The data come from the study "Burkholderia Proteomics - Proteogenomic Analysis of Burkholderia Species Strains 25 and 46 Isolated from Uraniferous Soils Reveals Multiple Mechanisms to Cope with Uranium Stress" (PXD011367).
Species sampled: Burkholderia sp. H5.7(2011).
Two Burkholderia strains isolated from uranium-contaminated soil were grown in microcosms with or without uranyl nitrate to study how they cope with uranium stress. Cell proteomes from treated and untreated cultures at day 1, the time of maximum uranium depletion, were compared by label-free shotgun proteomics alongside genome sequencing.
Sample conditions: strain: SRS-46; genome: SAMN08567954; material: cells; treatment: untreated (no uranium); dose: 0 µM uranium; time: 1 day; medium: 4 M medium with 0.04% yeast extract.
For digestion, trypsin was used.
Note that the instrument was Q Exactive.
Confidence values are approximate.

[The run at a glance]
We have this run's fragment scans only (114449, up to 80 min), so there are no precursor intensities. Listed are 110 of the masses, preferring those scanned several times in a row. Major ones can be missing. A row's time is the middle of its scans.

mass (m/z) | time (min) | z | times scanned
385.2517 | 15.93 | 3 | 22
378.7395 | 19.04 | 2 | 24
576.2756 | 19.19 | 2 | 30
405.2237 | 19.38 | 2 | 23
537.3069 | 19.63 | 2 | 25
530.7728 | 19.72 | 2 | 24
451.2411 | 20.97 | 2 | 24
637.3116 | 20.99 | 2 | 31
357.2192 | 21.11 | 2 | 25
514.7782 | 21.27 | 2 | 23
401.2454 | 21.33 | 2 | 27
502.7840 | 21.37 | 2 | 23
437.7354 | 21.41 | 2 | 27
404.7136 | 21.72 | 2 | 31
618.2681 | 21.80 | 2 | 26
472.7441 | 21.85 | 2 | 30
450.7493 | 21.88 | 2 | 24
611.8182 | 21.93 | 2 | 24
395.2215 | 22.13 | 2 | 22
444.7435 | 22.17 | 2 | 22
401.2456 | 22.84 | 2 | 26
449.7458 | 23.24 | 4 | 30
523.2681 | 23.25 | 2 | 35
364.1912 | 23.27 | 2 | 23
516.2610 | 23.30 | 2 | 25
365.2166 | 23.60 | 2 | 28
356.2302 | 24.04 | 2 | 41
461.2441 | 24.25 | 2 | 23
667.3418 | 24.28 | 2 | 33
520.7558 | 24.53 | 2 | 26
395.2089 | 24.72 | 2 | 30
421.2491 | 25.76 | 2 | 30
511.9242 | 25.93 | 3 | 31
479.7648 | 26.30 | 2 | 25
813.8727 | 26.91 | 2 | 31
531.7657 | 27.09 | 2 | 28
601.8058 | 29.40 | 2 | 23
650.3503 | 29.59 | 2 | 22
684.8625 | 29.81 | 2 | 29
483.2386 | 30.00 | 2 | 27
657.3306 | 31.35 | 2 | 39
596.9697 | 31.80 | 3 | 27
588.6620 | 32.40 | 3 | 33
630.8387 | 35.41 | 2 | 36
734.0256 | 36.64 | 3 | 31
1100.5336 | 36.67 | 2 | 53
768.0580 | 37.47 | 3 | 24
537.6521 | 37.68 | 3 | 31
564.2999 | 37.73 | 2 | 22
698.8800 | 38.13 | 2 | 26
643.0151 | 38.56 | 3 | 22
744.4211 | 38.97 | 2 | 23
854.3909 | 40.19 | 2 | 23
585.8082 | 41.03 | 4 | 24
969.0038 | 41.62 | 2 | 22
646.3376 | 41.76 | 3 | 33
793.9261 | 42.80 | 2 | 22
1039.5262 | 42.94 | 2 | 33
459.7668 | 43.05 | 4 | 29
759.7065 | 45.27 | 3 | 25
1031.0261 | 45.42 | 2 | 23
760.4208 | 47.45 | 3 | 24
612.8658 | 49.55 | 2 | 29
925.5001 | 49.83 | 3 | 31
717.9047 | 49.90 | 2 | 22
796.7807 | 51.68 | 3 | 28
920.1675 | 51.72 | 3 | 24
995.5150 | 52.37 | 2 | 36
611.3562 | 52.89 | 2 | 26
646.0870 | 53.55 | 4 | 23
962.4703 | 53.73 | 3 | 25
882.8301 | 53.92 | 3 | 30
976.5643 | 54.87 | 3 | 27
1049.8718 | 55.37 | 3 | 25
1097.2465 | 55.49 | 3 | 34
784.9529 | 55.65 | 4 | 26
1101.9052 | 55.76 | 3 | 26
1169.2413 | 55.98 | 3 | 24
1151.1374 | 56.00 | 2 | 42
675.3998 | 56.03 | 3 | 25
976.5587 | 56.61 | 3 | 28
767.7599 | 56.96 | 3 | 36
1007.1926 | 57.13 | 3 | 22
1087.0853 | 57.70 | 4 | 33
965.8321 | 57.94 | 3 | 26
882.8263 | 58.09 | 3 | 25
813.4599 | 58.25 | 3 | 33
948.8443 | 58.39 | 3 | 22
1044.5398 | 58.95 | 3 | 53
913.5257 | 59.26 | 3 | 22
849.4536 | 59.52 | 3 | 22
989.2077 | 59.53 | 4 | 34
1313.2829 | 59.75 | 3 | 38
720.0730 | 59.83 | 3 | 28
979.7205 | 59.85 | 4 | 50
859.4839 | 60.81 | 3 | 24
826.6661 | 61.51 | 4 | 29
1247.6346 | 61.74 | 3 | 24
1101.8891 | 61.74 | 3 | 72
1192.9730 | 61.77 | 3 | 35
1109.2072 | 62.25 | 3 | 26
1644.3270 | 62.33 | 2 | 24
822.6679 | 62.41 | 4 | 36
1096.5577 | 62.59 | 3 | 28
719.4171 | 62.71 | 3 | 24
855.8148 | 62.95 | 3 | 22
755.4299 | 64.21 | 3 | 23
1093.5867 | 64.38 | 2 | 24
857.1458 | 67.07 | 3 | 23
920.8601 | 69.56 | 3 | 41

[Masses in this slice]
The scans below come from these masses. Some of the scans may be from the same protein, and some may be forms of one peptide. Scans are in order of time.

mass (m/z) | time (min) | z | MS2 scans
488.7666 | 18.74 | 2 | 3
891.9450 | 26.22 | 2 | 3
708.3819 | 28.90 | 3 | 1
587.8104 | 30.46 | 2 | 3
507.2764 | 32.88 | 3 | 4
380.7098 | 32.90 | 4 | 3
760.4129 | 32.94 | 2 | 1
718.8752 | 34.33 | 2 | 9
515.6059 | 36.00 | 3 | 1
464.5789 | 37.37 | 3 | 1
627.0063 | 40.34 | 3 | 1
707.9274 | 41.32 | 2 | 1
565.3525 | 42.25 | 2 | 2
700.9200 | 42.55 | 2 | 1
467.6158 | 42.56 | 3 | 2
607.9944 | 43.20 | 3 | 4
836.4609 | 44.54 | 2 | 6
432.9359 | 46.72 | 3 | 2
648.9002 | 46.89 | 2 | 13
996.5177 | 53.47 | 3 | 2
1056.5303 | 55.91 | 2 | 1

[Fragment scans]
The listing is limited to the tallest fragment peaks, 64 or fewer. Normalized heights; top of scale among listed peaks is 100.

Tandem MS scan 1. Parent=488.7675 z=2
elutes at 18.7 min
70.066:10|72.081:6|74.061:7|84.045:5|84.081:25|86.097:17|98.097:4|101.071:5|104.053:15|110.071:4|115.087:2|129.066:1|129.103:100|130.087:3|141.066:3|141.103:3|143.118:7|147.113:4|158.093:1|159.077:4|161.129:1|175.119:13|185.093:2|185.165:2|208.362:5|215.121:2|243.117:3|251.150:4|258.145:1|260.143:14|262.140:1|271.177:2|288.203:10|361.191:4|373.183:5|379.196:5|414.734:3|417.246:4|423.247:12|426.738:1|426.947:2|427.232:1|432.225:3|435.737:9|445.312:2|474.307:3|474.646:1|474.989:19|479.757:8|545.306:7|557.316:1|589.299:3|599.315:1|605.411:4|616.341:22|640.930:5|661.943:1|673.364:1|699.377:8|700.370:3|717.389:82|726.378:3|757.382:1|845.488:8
Interpreted peaks:
mz,ion
74.061,Imm-T
84.045,Imm-E-H2O
84.081,Imm-K-NH3
86.097,Imm-L/I
101.071,Imm-Q
104.053,Imm-M
158.093,y_1-NH3
175.119,y_1
243.117,b_2-NH3
260.143,b_2
271.177,y_2-NH3
288.203,y_2
361.191,b_3
414.734,y_7-NH3++
417.246,y_3
423.247,y_7++
432.225,b_4
479.757,p-H2O++
545.306,y_4
599.315,y_5-NH3
616.341,y_5
699.377,y_6-H2O
717.389,y_6
845.488,y_7
Peptide: MKTAQELR, 0.99
From: Elongation factor P (efp, A0A117XEJ2, Burkholderia ubonensis)

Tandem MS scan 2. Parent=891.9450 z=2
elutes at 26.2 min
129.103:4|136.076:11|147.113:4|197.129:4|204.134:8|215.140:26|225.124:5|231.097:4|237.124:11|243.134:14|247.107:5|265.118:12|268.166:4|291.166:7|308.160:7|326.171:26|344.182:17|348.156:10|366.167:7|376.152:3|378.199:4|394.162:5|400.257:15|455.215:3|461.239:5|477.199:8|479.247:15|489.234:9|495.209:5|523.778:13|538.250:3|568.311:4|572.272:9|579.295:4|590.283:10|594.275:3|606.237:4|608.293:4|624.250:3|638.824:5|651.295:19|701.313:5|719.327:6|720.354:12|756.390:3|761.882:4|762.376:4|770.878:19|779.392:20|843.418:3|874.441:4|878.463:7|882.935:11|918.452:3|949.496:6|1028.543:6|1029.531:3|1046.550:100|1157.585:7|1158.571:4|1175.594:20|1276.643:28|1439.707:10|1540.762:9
Interpreted peaks:
mz,ion
129.103,y_1-H2O
136.076,Imm-Y
147.113,y_1
204.134,y_2
215.140,a_2
225.124,b_2-H2O
231.097,int(TE)
237.124,int(TY-CO)
243.134,b_2
247.107,int(TY-H2O)
265.118,int(TY)
268.166,int(PAV)
291.166,y_3
326.171,b_3-H2O
344.182,b_3
348.156,int(TYT-H2O)
366.167,int(TYT)
376.152,int(YTE-H2O)
378.199,y_4
394.162,int(YTE)
461.239,y_5-H2O
479.247,y_5
489.234,b_4-H2O
495.209,int(TYTE)
523.778,y_11++
568.311,int(PAVKGD)
579.295,y_12-H2O++
590.283,b_5-H2O
594.275,y_6
608.293,b_5
638.824,y_13++
651.295,y_7
719.327,b_6-H2O
720.354,y_14++
761.882,y_15-H2O++
762.376,y_15-H2O++ 13C
770.878,y_15++
779.392,y_8
878.463,y_9
882.935,p-H2O++
949.496,y_10
1028.543,y_11-H2O
1029.531,y_11-NH3
1046.550,y_11
1157.585,y_12-H2O
1158.571,y_12-NH3
1175.594,y_12
1276.643,y_13
1439.707,y_14
1540.762,y_15
Peptide: EITYTEPAVKGDTSSGK, 0.99
From: Elongation factor P (efp, A0A117XEJ2, Burkholderia ubonensis)

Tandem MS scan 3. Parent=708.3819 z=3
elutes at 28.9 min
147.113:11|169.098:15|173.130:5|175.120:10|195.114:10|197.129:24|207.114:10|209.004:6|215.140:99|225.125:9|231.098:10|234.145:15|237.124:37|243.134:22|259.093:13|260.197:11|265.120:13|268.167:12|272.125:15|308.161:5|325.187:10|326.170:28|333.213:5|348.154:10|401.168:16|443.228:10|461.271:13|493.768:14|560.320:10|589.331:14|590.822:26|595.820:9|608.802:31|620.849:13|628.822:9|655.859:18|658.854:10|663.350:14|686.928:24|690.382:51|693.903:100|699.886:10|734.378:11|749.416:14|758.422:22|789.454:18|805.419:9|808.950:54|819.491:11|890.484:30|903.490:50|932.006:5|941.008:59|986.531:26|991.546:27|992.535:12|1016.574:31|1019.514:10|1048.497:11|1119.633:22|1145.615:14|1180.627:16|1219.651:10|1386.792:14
Relative to scan 2, the neutral mass is about 340.25 Da heavier. Shared peaks include scan 2's b_2 and y_1. Shifted by that mass, divided by the ion's charge: scan 2's y_5 to 819.491 (y_8 here), y_7 to 991.546 (y_10 here), y_8 to 1119.633 (y_11 here), y_11 to 1386.792 (y_14 here), y_11++ to 693.903 (y_14++ here).
Interpreted peaks:
mz,ion
147.113,y_1
169.098,int(PA)
215.140,a_2
225.125,b_2-H2O
231.098,int(TE)
237.124,int(TY-CO)
243.134,b_2
260.197,y_2
265.120,int(TY)
268.167,int(PAV)
326.170,b_3-H2O
560.320,y_11++
693.903,y_14++
749.416,y_15-H2O++
758.422,y_15++
808.950,y_16++
819.491,y_8
890.484,y_17++
932.006,y_18-H2O++
941.008,y_18++
991.546,y_10
1119.633,y_11
1386.792,y_14
Peptide: EITYTEPAVKGDTSSGKVLK, 0.99
From: Elongation factor P (efp, A0A117XEJ2, Burkholderia ubonensis)

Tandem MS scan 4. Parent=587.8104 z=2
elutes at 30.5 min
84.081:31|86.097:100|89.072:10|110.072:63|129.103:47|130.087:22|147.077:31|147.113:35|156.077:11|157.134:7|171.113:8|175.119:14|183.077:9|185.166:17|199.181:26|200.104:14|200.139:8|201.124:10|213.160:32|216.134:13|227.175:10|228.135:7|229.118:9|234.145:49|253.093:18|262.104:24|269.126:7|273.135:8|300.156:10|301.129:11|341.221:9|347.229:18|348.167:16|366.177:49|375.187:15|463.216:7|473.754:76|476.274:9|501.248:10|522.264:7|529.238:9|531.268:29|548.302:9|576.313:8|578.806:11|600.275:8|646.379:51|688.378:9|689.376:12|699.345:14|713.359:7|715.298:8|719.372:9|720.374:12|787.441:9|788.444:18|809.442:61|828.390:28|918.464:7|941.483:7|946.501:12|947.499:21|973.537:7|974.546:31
Interpreted peaks:
mz,ion
84.081,Imm-K-NH3
86.097,Imm-L/I
110.072,Imm-H
129.103,y_1-H2O
130.087,y_1-NH3
147.113,y_1
171.113,int(GI)
201.124,a_2
216.134,y_2-H2O
229.118,b_2
234.145,y_2
253.093,int(DH)
273.135,int(HY-CO)
300.156,int(GIE)
301.129,int(HY)
347.229,y_3
348.167,b_3-H2O
366.177,b_3
463.216,int(YGIE)
473.754,y_8++
476.274,y_4
501.248,a_4
522.264,y_9-H2O++
529.238,b_4
531.268,y_9++
578.806,p-H2O++
646.379,y_6
699.345,b_6
809.442,y_7
828.390,b_7
941.483,b_8
946.501,y_8
Peptide: LDHYGIELSK, 0.99
From: Glutathione S-transferase (sspA_2, A0A081V0P2, Burkholderia cepacia)

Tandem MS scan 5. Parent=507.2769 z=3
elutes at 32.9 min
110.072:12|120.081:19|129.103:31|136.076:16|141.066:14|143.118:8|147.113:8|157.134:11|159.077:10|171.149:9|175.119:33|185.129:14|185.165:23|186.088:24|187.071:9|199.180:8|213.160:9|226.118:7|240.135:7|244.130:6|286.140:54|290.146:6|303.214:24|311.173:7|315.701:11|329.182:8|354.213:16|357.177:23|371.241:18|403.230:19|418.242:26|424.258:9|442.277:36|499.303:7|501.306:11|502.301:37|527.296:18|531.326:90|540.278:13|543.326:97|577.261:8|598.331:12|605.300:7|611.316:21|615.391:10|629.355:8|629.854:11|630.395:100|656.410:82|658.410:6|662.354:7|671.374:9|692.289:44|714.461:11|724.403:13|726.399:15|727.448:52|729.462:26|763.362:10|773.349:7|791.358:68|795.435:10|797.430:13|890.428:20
Interpreted peaks:
mz,ion
120.081,Imm-F
129.103,y_1-H2O
147.113,y_1
159.077,a_2
187.071,b_2
303.214,y_2
315.701,y_5++
418.242,y_3
531.326,y_4
577.261,b_5
630.395,y_5
692.289,b_6
729.462,y_6
763.362,a_7
773.349,b_7-H2O
791.358,b_7
890.428,b_8
Peptide: ADDKFDVVVLDRK, 0.99
From: Elongation factor P (efp, A0A117XEJ2, Burkholderia ubonensis)

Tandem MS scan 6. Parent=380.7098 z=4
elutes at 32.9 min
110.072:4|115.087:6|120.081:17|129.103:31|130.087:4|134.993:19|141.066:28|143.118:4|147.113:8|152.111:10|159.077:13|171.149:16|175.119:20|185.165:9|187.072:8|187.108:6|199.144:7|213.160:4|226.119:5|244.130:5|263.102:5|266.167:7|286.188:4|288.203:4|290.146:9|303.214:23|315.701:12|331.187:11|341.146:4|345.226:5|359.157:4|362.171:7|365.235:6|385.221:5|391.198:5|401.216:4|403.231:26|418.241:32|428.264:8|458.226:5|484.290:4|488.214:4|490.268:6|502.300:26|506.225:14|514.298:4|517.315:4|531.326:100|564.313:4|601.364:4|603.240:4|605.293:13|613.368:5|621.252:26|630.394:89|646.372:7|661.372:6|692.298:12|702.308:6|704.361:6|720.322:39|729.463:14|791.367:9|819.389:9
The same neutral mass as scan 5, at another charge and at about the same time. The peaks in common include that scan's b_2, y_1, y_2, y_3, y_4, y_5, y_5++ and y_6.
Interpreted peaks:
mz,ion
120.081,Imm-F
129.103,y_1-H2O
130.087,y_1-NH3
147.113,y_1
152.111,y_2++
159.077,a_2
171.149,int(VV-CO)
185.165,int(VL-CO)
187.072,b_2
199.144,int(VV)
213.160,int(VL)
244.130,int(DK)
263.102,int(FD)
266.167,y_4++
286.188,y_2-NH3
303.214,y_2
315.701,y_5++
359.157,int(DDK)
362.171,int(FDV)
365.235,y_6++
385.221,int(LDR)
391.198,int(DKF)
401.216,y_3-NH3
418.241,y_3
484.290,int(VLDR)
490.268,int(KFDV)
506.225,int(DDKF)
514.298,y_4-NH3
531.326,y_4
613.368,y_5-NH3
630.394,y_5
729.463,y_6
Peptide: ADDKFDVVVLDRK, 0.99
From: Elongation factor P (efp, A0A117XEJ2, Burkholderia ubonensis)

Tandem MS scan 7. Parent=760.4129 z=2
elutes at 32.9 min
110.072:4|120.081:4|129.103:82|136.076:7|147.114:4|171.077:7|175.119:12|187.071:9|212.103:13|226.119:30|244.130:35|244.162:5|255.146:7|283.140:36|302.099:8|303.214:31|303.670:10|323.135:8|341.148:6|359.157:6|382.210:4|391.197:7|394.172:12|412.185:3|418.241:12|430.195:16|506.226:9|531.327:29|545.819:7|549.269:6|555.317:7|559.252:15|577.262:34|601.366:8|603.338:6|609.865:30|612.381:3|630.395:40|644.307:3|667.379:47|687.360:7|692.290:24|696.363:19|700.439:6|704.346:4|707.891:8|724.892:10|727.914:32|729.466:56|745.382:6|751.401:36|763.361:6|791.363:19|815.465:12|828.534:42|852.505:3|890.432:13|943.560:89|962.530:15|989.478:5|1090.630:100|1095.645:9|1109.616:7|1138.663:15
The same neutral mass as scan 6, in a different charge state and at about the same time. Shared peaks include scan 6's b_2, y_1, y_2, y_3, y_4, y_5 and y_6.
Interpreted peaks:
mz,ion
120.081,Imm-F
129.103,y_1-H2O
147.114,y_1
187.071,b_2
244.130,int(DK)
302.099,b_3
303.214,y_2
359.157,int(DDK)
391.197,int(DKF)
412.185,b_4-H2O
418.241,y_3
430.195,b_4
506.226,int(DDKF)
531.327,y_4
545.819,y_9++
549.269,a_5
559.252,b_5-H2O
577.262,b_5
609.865,y_10++
612.381,y_5-H2O
630.395,y_5
667.379,y_11++
687.360,b_12++
692.290,b_6
724.892,y_12++
729.466,y_6
751.401,p-H2O++
763.361,a_7
791.363,b_7
828.534,y_7
890.432,b_8
943.560,y_8
1090.630,y_9
Peptide: ADDKFDVVVLDRK, 0.99
From: Elongation factor P (efp, A0A117XEJ2, Burkholderia ubonensis)

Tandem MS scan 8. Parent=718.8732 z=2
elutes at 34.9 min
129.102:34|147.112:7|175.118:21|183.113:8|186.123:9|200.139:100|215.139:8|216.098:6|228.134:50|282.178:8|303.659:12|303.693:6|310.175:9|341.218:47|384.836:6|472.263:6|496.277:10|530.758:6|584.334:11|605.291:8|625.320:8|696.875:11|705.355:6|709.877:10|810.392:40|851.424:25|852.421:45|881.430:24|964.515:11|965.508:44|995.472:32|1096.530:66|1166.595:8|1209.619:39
Interpreted peaks:
mz,ion
129.102,y_1-H2O
147.112,y_1
200.139,a_2
215.139,int(LT)
216.098,int(TN)
228.134,b_2
310.175,y_2
341.218,b_3
496.277,y_4
625.320,y_5
709.877,p-H2O++
810.392,y_7
881.430,y_8
995.472,y_9
1096.530,y_10
1209.619,y_11
Peptide: NLLTNAGQESVYK, 0.99
From: Elongation factor P (efp, A0A117XEJ2, Burkholderia ubonensis)

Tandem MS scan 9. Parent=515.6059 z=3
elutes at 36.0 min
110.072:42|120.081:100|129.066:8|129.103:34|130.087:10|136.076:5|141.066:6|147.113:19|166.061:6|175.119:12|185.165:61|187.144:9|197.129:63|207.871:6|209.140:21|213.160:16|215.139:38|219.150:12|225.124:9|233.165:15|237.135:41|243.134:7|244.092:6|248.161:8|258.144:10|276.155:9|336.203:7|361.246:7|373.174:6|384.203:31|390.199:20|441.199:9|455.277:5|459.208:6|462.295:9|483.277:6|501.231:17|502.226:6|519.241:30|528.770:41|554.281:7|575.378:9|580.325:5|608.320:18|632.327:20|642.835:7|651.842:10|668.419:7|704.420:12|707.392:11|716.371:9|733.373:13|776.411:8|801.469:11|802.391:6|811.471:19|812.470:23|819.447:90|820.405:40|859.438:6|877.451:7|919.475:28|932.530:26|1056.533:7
Interpreted peaks:
mz,ion
110.072,Imm-H
120.081,Imm-F
129.103,y_1-H2O
130.087,y_1-NH3
147.113,y_1
209.140,int(VH-CO)
215.139,a_2
225.124,b_2-H2O
237.135,int(VH)
243.134,b_2
244.092,int(EN)
258.144,y_2-H2O
276.155,y_2
336.203,int(VHV)
373.174,y_3-NH3
384.203,int(FVH)
390.199,b_3
501.231,y_4-H2O
519.241,y_4
528.770,y_9++
608.320,b_5-H2O
632.327,y_5
642.835,y_11-H2O++
651.842,y_11++
707.392,b_6-H2O
733.373,y_6
802.391,y_7-H2O
820.405,y_7
919.475,y_8
1056.533,y_9
Peptide: ELFVHVSTLENEK, 0.99
From: Glutathione S-transferase (sspA_2, A0A081V0P2, Burkholderia cepacia)
Probably mixed in: VLDELTLTK, charge 2, m/z 516.30; its peaks: b_2 213.160, y_2 248.161, y_3 361.246, y_4 462.295, y_5 575.378, y_6 704.420, y_7 819.447, y_8 932.530

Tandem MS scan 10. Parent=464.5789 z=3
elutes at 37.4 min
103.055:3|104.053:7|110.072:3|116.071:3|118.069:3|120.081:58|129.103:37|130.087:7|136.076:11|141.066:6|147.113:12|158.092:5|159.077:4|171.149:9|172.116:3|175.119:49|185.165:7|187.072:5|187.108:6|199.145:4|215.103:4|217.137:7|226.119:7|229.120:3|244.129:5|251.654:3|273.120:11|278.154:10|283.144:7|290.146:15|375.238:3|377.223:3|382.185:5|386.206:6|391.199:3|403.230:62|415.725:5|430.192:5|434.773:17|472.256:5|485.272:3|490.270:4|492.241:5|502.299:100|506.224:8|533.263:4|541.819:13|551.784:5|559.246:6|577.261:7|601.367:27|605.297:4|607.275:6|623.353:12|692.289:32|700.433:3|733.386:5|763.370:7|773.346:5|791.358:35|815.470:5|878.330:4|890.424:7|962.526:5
Against scan 5, the neutral mass is about 128.09 Da lighter. Shared peaks include that scan's b_2, b_5, b_6, b_7 and b_8. Shifted by that mass, divided by the ion's charge: scan 5's y_2 to 175.119 (y_1 here), y_3 to 290.146 (y_2 here), y_4 to 403.230 (y_3 here), y_5 to 502.299 (y_4 here), y_5++ to 251.654 (y_4++ here).
Interpreted peaks:
mz,ion
120.081,Imm-F
158.092,y_1-NH3
159.077,a_2
171.149,int(VV-CO)
175.119,y_1
187.072,b_2
187.108,int(DV-CO)
199.145,int(VV)
215.103,int(DV)
229.120,int(LD)
244.129,int(DK)
251.654,y_4++
273.120,y_2-NH3
290.146,y_2
386.206,y_3-NH3
391.199,int(DKF)
403.230,y_3
430.192,b_4
485.272,y_4-NH3
490.270,int(KFDV)
502.299,y_4
506.224,int(DDKF)
559.246,b_5-H2O
577.261,b_5
601.367,y_5
692.289,b_6
700.433,y_6
773.346,b_7-H2O
791.358,b_7
815.470,y_7
890.424,b_8
962.526,y_8
Peptide: ADDKFDVVVLDR, 0.99
From: Elongation factor P (efp, A0A117XEJ2, Burkholderia ubonensis)

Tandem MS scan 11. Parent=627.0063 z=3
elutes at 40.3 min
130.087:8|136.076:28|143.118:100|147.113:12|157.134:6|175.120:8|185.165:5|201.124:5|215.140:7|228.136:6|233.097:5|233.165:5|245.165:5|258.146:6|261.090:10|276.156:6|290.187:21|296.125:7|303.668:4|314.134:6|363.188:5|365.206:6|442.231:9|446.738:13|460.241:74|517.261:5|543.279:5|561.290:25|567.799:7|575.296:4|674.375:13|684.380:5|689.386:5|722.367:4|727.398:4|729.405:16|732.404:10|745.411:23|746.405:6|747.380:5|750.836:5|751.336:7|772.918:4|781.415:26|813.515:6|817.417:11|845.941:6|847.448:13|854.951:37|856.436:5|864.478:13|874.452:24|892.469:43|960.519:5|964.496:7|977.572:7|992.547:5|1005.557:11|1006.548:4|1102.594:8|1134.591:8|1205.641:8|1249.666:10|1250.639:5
Interpreted peaks:
mz,ion
130.087,y_1-NH3
136.076,Imm-Y
143.118,a_1
147.113,y_1
215.140,int(LT)
258.146,y_2-H2O
276.156,y_2
290.187,a_2
296.125,int(PSE-H2O)
314.134,int(PSE)
363.188,y_3
365.206,b_6++
442.231,y_4-H2O
446.738,b_7++
460.241,y_4
543.279,y_5-H2O
561.290,y_5
567.799,b_9++
674.375,y_6
727.398,y_7-H2O
729.405,b_6
745.411,y_7
781.415,y_14++
845.941,y_15-H2O++
854.951,y_15++
856.436,y_8-H2O
864.478,a_7
874.452,y_8
892.469,b_7
1005.557,b_8
1134.591,b_9
1205.641,b_10
Peptide: [Carbamidomethyl]-IFSRPAYIEALTPSEK, 0.80
From: Glutathione S-transferase (sspA_2, A0A081V0P2, Burkholderia cepacia), if the peptide is right

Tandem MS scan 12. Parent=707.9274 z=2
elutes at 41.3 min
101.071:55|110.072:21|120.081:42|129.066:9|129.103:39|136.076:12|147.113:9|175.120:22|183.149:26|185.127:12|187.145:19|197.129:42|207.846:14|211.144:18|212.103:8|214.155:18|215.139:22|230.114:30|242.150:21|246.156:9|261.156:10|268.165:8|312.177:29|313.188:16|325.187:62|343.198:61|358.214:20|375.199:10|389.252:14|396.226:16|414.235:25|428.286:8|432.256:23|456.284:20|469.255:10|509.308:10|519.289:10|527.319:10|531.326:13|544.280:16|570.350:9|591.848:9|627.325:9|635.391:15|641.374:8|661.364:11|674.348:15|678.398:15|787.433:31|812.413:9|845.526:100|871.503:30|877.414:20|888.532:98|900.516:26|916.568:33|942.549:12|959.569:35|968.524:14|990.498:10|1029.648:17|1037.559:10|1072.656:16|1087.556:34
Interpreted peaks:
mz,ion
101.071,Imm-Q
120.081,Imm-F
129.103,y_1-H2O
147.113,y_1
187.145,a_2
197.129,b_2-H2O
215.139,b_2
261.156,y_2
313.188,int(QLA)
325.187,b_3-H2O
343.198,b_3
358.214,int(PIF)
414.235,int(TQLA)
428.286,a_4
432.256,y_3
456.284,b_4
509.308,b_5-H2O
527.319,b_5
531.326,y_4
661.364,y_5-NH3
678.398,y_5
871.503,y_7-NH3
888.532,y_7
942.549,y_8-NH3
959.569,y_8
1072.656,y_9
Peptide: LTQLAPIFVK[Carbamyl]NK, 0.90
From: Glutathione S-transferase (sspA_2, A0A081V0P2, Burkholderia cepacia)

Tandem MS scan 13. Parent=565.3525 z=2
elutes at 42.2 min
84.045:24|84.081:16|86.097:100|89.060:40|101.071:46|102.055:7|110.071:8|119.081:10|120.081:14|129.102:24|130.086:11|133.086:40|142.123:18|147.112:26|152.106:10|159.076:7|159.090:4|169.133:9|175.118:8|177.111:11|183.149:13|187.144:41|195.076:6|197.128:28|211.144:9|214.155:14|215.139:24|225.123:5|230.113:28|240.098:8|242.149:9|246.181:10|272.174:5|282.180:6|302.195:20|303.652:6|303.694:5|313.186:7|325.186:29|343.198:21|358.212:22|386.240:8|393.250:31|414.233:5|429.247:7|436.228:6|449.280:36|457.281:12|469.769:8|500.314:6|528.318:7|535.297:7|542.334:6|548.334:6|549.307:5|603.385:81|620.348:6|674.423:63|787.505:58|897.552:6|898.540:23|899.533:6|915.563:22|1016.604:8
Relative to scan 12, this peptide measures about 285.15 Da lighter. The peaks in common include scan 12's b_2, b_3 and y_1. Shifted by that mass: that scan's y_4 to 246.181 (y_2 here), y_5 to 393.250 (y_3 here), y_7 to 603.385 (y_5 here), y_8 to 674.423 (y_6 here), y_9 to 787.505 (y_7 here).
Interpreted peaks:
mz,ion
84.045,Imm-Q-NH3
84.081,Imm-K-NH3
86.097,Imm-L/I
101.071,Imm-Q
120.081,Imm-F
129.102,y_1-H2O
130.086,y_1-NH3
147.112,y_1
183.149,int(PI-CO)
187.144,a_2
197.128,b_2-H2O
211.144,int(PI)
214.155,int(QL-CO)
215.139,b_2
230.113,int(TQ)
242.149,int(QL)
246.181,y_2
282.180,int(LAP)
302.195,y_5++
313.186,int(QLA)
325.186,b_3-H2O
343.198,b_3
358.212,int(PIF)
393.250,y_3
414.233,int(TQLA)
429.247,int(APIF)
457.281,int(PIFV)
603.385,y_5
674.423,y_6
787.505,y_7
898.540,y_8-NH3
915.563,y_8
1016.604,y_9
Peptide: LTQLAPIFVK, 0.99
From: Glutathione S-transferase (sspA_2, A0A081V0P2, Burkholderia cepacia)

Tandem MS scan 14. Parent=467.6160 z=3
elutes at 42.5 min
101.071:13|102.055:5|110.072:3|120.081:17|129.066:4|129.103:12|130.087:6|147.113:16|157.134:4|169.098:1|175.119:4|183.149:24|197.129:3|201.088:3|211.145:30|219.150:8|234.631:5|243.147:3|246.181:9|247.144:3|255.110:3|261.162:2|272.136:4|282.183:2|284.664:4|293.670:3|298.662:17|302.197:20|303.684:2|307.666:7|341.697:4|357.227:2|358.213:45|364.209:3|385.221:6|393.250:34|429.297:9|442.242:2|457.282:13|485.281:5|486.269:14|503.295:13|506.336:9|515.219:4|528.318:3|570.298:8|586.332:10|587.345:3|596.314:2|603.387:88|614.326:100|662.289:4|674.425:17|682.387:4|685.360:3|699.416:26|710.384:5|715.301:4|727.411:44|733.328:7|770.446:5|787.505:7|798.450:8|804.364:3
Relative to scan 13, this peptide measures about 271.14 Da heavier. Shared peaks include scan 13's y_1, y_2, y_3, y_5, y_5++, y_6 and y_7. Moved by the same mass: that scan's b_2 to 486.269 (b_4 here), b_3 to 614.326 (b_5 here).
Interpreted peaks:
mz,ion
101.071,Imm-Q
120.081,Imm-F
129.103,y_1-H2O
130.087,y_1-NH3
147.113,y_1
169.098,int(AP)
183.149,int(PI-CO)
197.129,y_3++
211.145,int(PI)
219.150,int(FV-CO)
234.631,b_4-H2O++
246.181,y_2
247.144,int(FV)
255.110,b_2-NH3
261.162,int(IF)
272.136,b_2
282.183,int(LAP)
298.662,b_5-H2O++
302.197,y_5++
307.666,b_5++
357.227,a_3
358.213,int(PIF)
364.209,b_6++
385.221,b_3
393.250,y_3
457.282,int(PIFV)
486.269,b_4
506.336,y_4
586.332,a_5
596.314,b_5-H2O
603.387,y_5
614.326,b_5
674.425,y_6
699.416,a_6
710.384,b_6-NH3
727.411,b_6
787.505,y_7
798.450,b_7
Peptide: DRLTQLAPIFVK, 0.99
From: Glutathione S-transferase (sspA_2, A0A081V0P2, Burkholderia cepacia)

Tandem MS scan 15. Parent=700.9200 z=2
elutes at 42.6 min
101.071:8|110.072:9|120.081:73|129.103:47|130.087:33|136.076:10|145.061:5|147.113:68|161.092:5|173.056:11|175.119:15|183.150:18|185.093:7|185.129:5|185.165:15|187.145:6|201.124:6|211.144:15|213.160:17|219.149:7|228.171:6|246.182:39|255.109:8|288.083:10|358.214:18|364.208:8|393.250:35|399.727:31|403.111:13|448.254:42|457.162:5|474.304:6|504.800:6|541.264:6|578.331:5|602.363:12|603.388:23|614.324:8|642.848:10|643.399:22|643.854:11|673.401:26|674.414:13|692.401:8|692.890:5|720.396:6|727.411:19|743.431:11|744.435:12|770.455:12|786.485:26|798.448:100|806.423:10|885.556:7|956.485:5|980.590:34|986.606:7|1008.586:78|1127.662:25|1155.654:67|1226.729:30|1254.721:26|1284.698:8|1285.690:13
The same neutral mass as scan 14, at another charge and at about the same time. Shared peaks include scan 14's b_5, b_6, b_6++, b_7, y_1, y_2, y_3 and y_5.
Interpreted peaks:
mz,ion
101.071,Imm-Q
120.081,Imm-F
129.103,y_1-H2O
130.087,y_1-NH3
147.113,y_1
183.150,int(PI-CO)
185.129,int(LA)
211.144,int(PI)
228.171,y_2-H2O
246.182,y_2
255.109,b_2-NH3
358.214,int(PIF)
364.208,b_6++
393.250,y_3
399.727,b_7++
448.254,b_8++
504.800,b_9++
578.331,b_10++
603.388,y_5
614.324,b_5
643.399,y_11++
692.401,p-NH3++
727.411,b_6
770.455,a_7
798.448,b_7
980.590,a_9
1008.586,b_9
1127.662,a_10
1155.654,b_10
1226.729,a_11
1254.721,b_11
Peptide: DRLTQLAPIFVK, 0.99
From: Glutathione S-transferase (sspA_2, A0A081V0P2, Burkholderia cepacia)

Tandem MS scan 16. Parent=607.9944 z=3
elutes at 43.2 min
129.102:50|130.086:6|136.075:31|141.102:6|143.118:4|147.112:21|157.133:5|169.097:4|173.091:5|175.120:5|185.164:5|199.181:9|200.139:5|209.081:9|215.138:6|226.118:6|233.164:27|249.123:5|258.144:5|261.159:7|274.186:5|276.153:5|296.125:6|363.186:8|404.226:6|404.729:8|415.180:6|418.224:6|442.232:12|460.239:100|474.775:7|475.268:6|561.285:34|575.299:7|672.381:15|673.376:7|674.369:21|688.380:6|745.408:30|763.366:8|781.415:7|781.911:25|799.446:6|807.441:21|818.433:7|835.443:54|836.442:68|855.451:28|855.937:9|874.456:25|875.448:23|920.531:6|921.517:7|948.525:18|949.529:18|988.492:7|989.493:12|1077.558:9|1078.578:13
Interpreted peaks:
mz,ion
129.102,y_1-H2O
130.086,y_1-NH3
136.075,Imm-Y
141.102,int(PA-CO)
147.112,y_1
169.097,int(PA)
173.091,y_3-H2O++
215.138,int(LT)
233.164,a_2
258.144,y_2-H2O
261.159,b_2
276.153,y_2
363.186,y_3
415.180,int(TPSE)
418.224,b_7++
442.232,y_4-H2O
460.239,y_4
474.775,b_8++
561.285,y_5
672.381,b_6
674.369,y_6
745.408,y_7
781.415,y_14++
835.443,b_7
874.456,y_8
920.531,a_8
948.525,b_8
949.529,b_8 13C
1077.558,b_9
Peptide: IFSRPAYIEALTPSEK, 0.99
From: Glutathione S-transferase (sspA_2, A0A081V0P2, Burkholderia cepacia)

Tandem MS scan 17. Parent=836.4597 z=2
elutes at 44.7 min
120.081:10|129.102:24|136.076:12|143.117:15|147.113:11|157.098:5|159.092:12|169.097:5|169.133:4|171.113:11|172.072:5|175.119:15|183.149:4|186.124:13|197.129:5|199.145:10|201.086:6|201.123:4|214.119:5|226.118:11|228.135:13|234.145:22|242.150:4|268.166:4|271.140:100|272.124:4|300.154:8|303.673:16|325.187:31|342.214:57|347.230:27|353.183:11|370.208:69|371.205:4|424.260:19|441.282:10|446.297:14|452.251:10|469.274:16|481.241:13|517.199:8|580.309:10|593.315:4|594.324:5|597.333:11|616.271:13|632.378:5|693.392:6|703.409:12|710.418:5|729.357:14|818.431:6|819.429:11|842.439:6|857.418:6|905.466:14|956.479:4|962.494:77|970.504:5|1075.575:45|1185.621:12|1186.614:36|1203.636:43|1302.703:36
Interpreted peaks:
mz,ion
129.102,a_2
143.117,int(IG-CO)
147.113,y_1
157.098,b_2
159.092,Imm-W
171.113,int(IG)
172.072,int(GN)
186.124,int(NV-CO)
199.145,int(VV)
201.123,int(IS)
214.119,int(NV)
228.135,int(VQ)
234.145,y_2
242.150,int(QI)
271.140,b_3
342.214,a_4
347.230,y_3
353.183,b_4-NH3
370.208,b_4
441.282,a_5
446.297,y_4
452.251,b_5-NH3
469.274,b_5
580.309,b_6-NH3
593.315,y_11-H2O++
597.333,b_6
632.378,y_5
693.392,b_7-NH3
703.409,y_6
710.418,b_7
818.431,y_7
905.466,y_8
962.494,y_9
1075.575,y_10
1185.621,y_11-H2O
1186.614,y_11-NH3
1203.636,y_11
1302.703,y_12
Peptide: VGNVVQIGSDAWVISK, 0.99
From: Elongation factor P (efp, A0A117XEJ2, Burkholderia ubonensis)

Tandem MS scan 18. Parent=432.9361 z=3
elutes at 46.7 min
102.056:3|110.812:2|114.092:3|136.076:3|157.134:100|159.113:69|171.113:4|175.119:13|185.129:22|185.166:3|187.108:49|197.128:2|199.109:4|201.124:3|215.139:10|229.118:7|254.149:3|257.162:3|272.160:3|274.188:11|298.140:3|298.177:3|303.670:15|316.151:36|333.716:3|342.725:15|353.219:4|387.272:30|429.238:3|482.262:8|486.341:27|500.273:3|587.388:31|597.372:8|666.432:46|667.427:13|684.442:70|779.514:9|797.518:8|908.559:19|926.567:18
Interpreted peaks:
mz,ion
102.056,Imm-E
157.134,a_2
159.113,int(SV-CO)
171.113,int(PT-CO)
175.119,y_1
185.129,b_2
187.108,int(SV)
199.109,int(PT)
201.124,int(IS)
229.118,int(VE)
254.149,b_3-H2O
257.162,y_2-NH3
272.160,b_3
274.188,y_2
298.140,int(SVE-H2O)
298.177,int(PTV)
316.151,int(SVE)
333.716,y_6-H2O++
342.725,y_6++
353.219,b_4-H2O
387.272,y_3
429.238,int(ISVE)
482.262,b_5-H2O
486.341,y_4
500.273,b_5
587.388,y_5
666.432,y_6-H2O
684.442,y_6
779.514,y_7-H2O
797.518,y_7
908.559,y_8-H2O
926.567,y_8
Peptide: AISVELPTVLVR, 0.99
From: Elongation factor P (efp, A0A117XEJ2, Burkholderia ubonensis)

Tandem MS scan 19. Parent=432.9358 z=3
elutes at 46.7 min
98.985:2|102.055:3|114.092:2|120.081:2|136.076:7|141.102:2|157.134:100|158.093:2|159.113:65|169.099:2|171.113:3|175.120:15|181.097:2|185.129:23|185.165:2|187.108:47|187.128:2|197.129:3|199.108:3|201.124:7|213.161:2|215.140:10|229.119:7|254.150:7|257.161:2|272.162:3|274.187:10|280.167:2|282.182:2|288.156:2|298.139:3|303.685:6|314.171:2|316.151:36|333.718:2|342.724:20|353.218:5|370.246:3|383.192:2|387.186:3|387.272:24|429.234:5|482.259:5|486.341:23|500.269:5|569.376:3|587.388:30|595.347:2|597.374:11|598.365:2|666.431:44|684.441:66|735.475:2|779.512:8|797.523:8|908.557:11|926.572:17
The same precursor as scan 18 and at about the same time. Shared peaks include that scan's y_2, y_3, y_4, y_5, y_6, y_6++, y_7 and y_8.
Interpreted peaks:
mz,ion
102.055,Imm-E
157.134,a_2
158.093,y_1-NH3
159.113,int(SV-CO)
169.099,int(SV-H2O)
171.113,int(PT-CO)
175.120,y_1
181.097,int(PT-H2O)
185.129,b_2
185.165,int(VL-CO)
187.108,int(SV)
199.108,int(PT)
201.124,int(IS)
213.161,int(VL)
229.119,int(VE)
254.150,b_3-H2O
257.161,y_2-NH3
272.162,b_3
274.187,y_2
298.139,int(SVE-H2O)
316.151,int(SVE)
333.718,y_6-H2O++
342.724,y_6++
353.218,b_4-H2O
370.246,y_3-NH3
387.272,y_3
429.234,int(ISVE)
482.259,b_5-H2O
486.341,y_4
500.269,b_5
569.376,y_5-H2O
587.388,y_5
595.347,b_6-H2O
666.431,y_6-H2O
684.441,y_6
779.512,y_7-H2O
797.523,y_7
908.557,y_8-H2O
926.572,y_8
Peptide: AISVELPTVLVR, 0.99
From: Elongation factor P (efp, A0A117XEJ2, Burkholderia ubonensis)

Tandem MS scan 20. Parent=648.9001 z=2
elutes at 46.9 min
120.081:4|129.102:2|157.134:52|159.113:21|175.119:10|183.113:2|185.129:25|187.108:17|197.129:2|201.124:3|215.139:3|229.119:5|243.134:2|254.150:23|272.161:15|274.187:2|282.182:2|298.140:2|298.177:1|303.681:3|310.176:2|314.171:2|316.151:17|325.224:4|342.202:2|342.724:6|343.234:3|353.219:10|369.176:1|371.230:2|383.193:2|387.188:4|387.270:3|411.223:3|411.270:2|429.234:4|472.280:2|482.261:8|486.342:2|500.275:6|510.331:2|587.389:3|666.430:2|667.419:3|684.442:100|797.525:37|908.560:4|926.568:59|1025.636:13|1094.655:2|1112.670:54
The same neutral mass as scan 19, in a different charge state and at about the same time. Shared peaks include scan 19's y_2, y_3, y_4, y_5, y_6, y_6++, y_7 and y_8.
Interpreted peaks:
mz,ion
157.134,a_2
159.113,int(SV-CO)
175.119,y_1
183.113,int(IS-H2O)
185.129,b_2
187.108,int(SV)
201.124,int(IS)
215.139,int(EL-CO)
229.119,int(VE)
243.134,int(EL)
254.150,b_3-H2O
272.161,b_3
274.187,y_2
298.140,int(SVE-H2O)
298.177,int(PTV)
316.151,int(SVE)
342.202,int(VEL)
342.724,y_6++
343.234,a_4
353.219,b_4-H2O
371.230,b_4
387.270,y_3
429.234,int(ISVE)
472.280,a_5
482.261,b_5-H2O
486.342,y_4
500.275,b_5
510.331,int(PTVLV)
587.389,y_5
666.430,y_6-H2O
667.419,y_6-NH3
684.442,y_6
797.525,y_7
908.560,y_8-H2O
926.568,y_8
1025.636,y_9
1094.655,y_10-H2O
1112.670,y_10
Peptide: AISVELPTVLVR, 0.99
From: Elongation factor P (efp, A0A117XEJ2, Burkholderia ubonensis)

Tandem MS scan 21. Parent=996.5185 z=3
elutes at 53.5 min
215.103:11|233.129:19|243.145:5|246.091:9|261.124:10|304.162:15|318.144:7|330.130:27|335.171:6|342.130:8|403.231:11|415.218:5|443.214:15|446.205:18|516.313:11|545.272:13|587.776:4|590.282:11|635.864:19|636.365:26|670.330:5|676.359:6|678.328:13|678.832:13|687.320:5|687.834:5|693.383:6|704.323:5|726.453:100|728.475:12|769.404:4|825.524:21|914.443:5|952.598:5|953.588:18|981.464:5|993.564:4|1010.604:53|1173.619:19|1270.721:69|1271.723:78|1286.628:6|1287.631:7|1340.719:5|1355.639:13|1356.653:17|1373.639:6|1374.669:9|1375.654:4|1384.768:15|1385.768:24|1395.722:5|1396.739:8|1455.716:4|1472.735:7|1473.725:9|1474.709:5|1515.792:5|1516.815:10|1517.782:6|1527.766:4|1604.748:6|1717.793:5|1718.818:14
Interpreted peaks:
mz,ion
215.103,b_2
233.129,int(PY-CO)
243.145,int(NK)
246.091,int(MN)
261.124,int(PY)
304.162,y_2
318.144,int(PYG)
330.130,b_3
342.130,int(PED)
403.231,y_3
415.218,a_4
443.214,b_4
446.205,int(PYGQ)
516.313,y_4
545.272,int(PYGQV)
590.282,b_5
635.864,y_11++
636.365,y_11++ 13C
678.328,b_12-H2O++
678.832,b_12-NH3++
687.320,b_12++
704.323,b_6
726.453,y_6
825.524,y_7
953.588,y_8
993.564,y_9-NH3
1010.604,y_9
1270.721,y_11
1271.723,y_11 13C
1286.628,b_11
1287.631,b_11 13C
1355.639,b_12-H2O
1356.653,b_12-NH3
1373.639,b_12
1384.768,y_12
1385.768,y_12 13C
1455.716,b_13-NH3
1472.735,b_13
1515.792,y_13
1717.793,b_15
Peptide: DVDLFNKPEDISVMNPYGQVPILVER, 0.99
From: Glutathione S-transferase (sspA_2, A0A081V0P2, Burkholderia cepacia)

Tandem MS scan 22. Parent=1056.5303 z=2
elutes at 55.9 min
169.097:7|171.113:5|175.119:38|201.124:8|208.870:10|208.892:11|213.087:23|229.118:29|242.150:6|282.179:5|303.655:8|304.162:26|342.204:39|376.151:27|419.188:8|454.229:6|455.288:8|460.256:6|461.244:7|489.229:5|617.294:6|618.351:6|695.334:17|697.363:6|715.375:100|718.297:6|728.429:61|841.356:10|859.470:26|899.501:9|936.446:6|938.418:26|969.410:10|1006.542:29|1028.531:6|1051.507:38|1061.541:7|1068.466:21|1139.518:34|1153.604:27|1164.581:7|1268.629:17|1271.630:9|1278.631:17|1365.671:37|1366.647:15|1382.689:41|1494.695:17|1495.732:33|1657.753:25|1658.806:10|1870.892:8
Interpreted peaks:
mz,ion
175.119,y_1
201.124,a_2
229.118,b_2
304.162,y_2
342.204,b_3
419.188,y_3
455.288,b_4
618.351,b_5
695.334,y_5
938.418,y_7
1051.507,y_8
1061.541,b_9
1164.581,y_9
1271.630,b_11-NH3
1278.631,y_10
1365.671,y_11
1494.695,y_12
1657.753,y_13
Peptide: DLILYESNIINEYIDER, 0.99
From: Glutathione S-transferase (sspA_2, A0A081V0P2, Burkholderia cepacia)

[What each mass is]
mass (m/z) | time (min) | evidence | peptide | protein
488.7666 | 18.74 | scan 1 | MKTAQELR | efp
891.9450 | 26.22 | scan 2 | EITYTEPAVKGDTSSGK | efp
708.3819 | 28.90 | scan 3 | EITYTEPAVKGDTSSGKVLK | efp
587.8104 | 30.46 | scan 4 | LDHYGIELSK | Glutathione S-transferase (A0A081V0P2)
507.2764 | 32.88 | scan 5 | ADDKFDVVVLDRK | efp
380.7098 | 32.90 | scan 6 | ADDKFDVVVLDRK | efp
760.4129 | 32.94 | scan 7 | ADDKFDVVVLDRK | efp
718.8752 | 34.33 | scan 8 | NLLTNAGQESVYK | efp
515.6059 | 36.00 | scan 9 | ELFVHVSTLENEK | Glutathione S-transferase (A0A081V0P2)
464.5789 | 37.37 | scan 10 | ADDKFDVVVLDR | efp
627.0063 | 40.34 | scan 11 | [Carbamidomethyl]-IFSRPAYIEALTPSEK (uncertain) | Glutathione S-transferase (A0A081V0P2), if the peptide is right
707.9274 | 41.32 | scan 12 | LTQLAPIFVK[Carbamyl]NK | Glutathione S-transferase (A0A081V0P2)
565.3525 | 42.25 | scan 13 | LTQLAPIFVK | Glutathione S-transferase (A0A081V0P2)
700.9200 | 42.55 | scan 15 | DRLTQLAPIFVK | Glutathione S-transferase (A0A081V0P2)
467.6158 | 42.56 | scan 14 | DRLTQLAPIFVK | Glutathione S-transferase (A0A081V0P2)
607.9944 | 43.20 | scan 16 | IFSRPAYIEALTPSEK | Glutathione S-transferase (A0A081V0P2)
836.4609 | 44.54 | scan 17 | VGNVVQIGSDAWVISK | efp
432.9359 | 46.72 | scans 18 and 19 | AISVELPTVLVR | efp
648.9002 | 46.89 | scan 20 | AISVELPTVLVR | efp
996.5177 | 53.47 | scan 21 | DVDLFNKPEDISVMNPYGQVPILVER | Glutathione S-transferase (A0A081V0P2)
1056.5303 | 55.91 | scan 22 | DLILYESNIINEYIDER | Glutathione S-transferase (A0A081V0P2)

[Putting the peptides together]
- Scans 1, 2, 3, 5, 6, 7, 8, 10, 17, 18, 19 and 20: 8 peptides of Elongation factor P (efp, A0A117XEJ2, Burkholderia ubonensis). These scans cover residues 1-24, 43-68 and 119-150 of its 185 residues.
- Scans 4, 9, 12, 13, 14, 15, 16, 21 and 22: 8 peptides of Glutathione S-transferase (sspA_2, A0A081V0P2, Burkholderia cepacia). These scans cover residues 31-73, 100-112, 129-142, 163-172 and 184-199 of its 203 residues. Scan 11 may belong here too.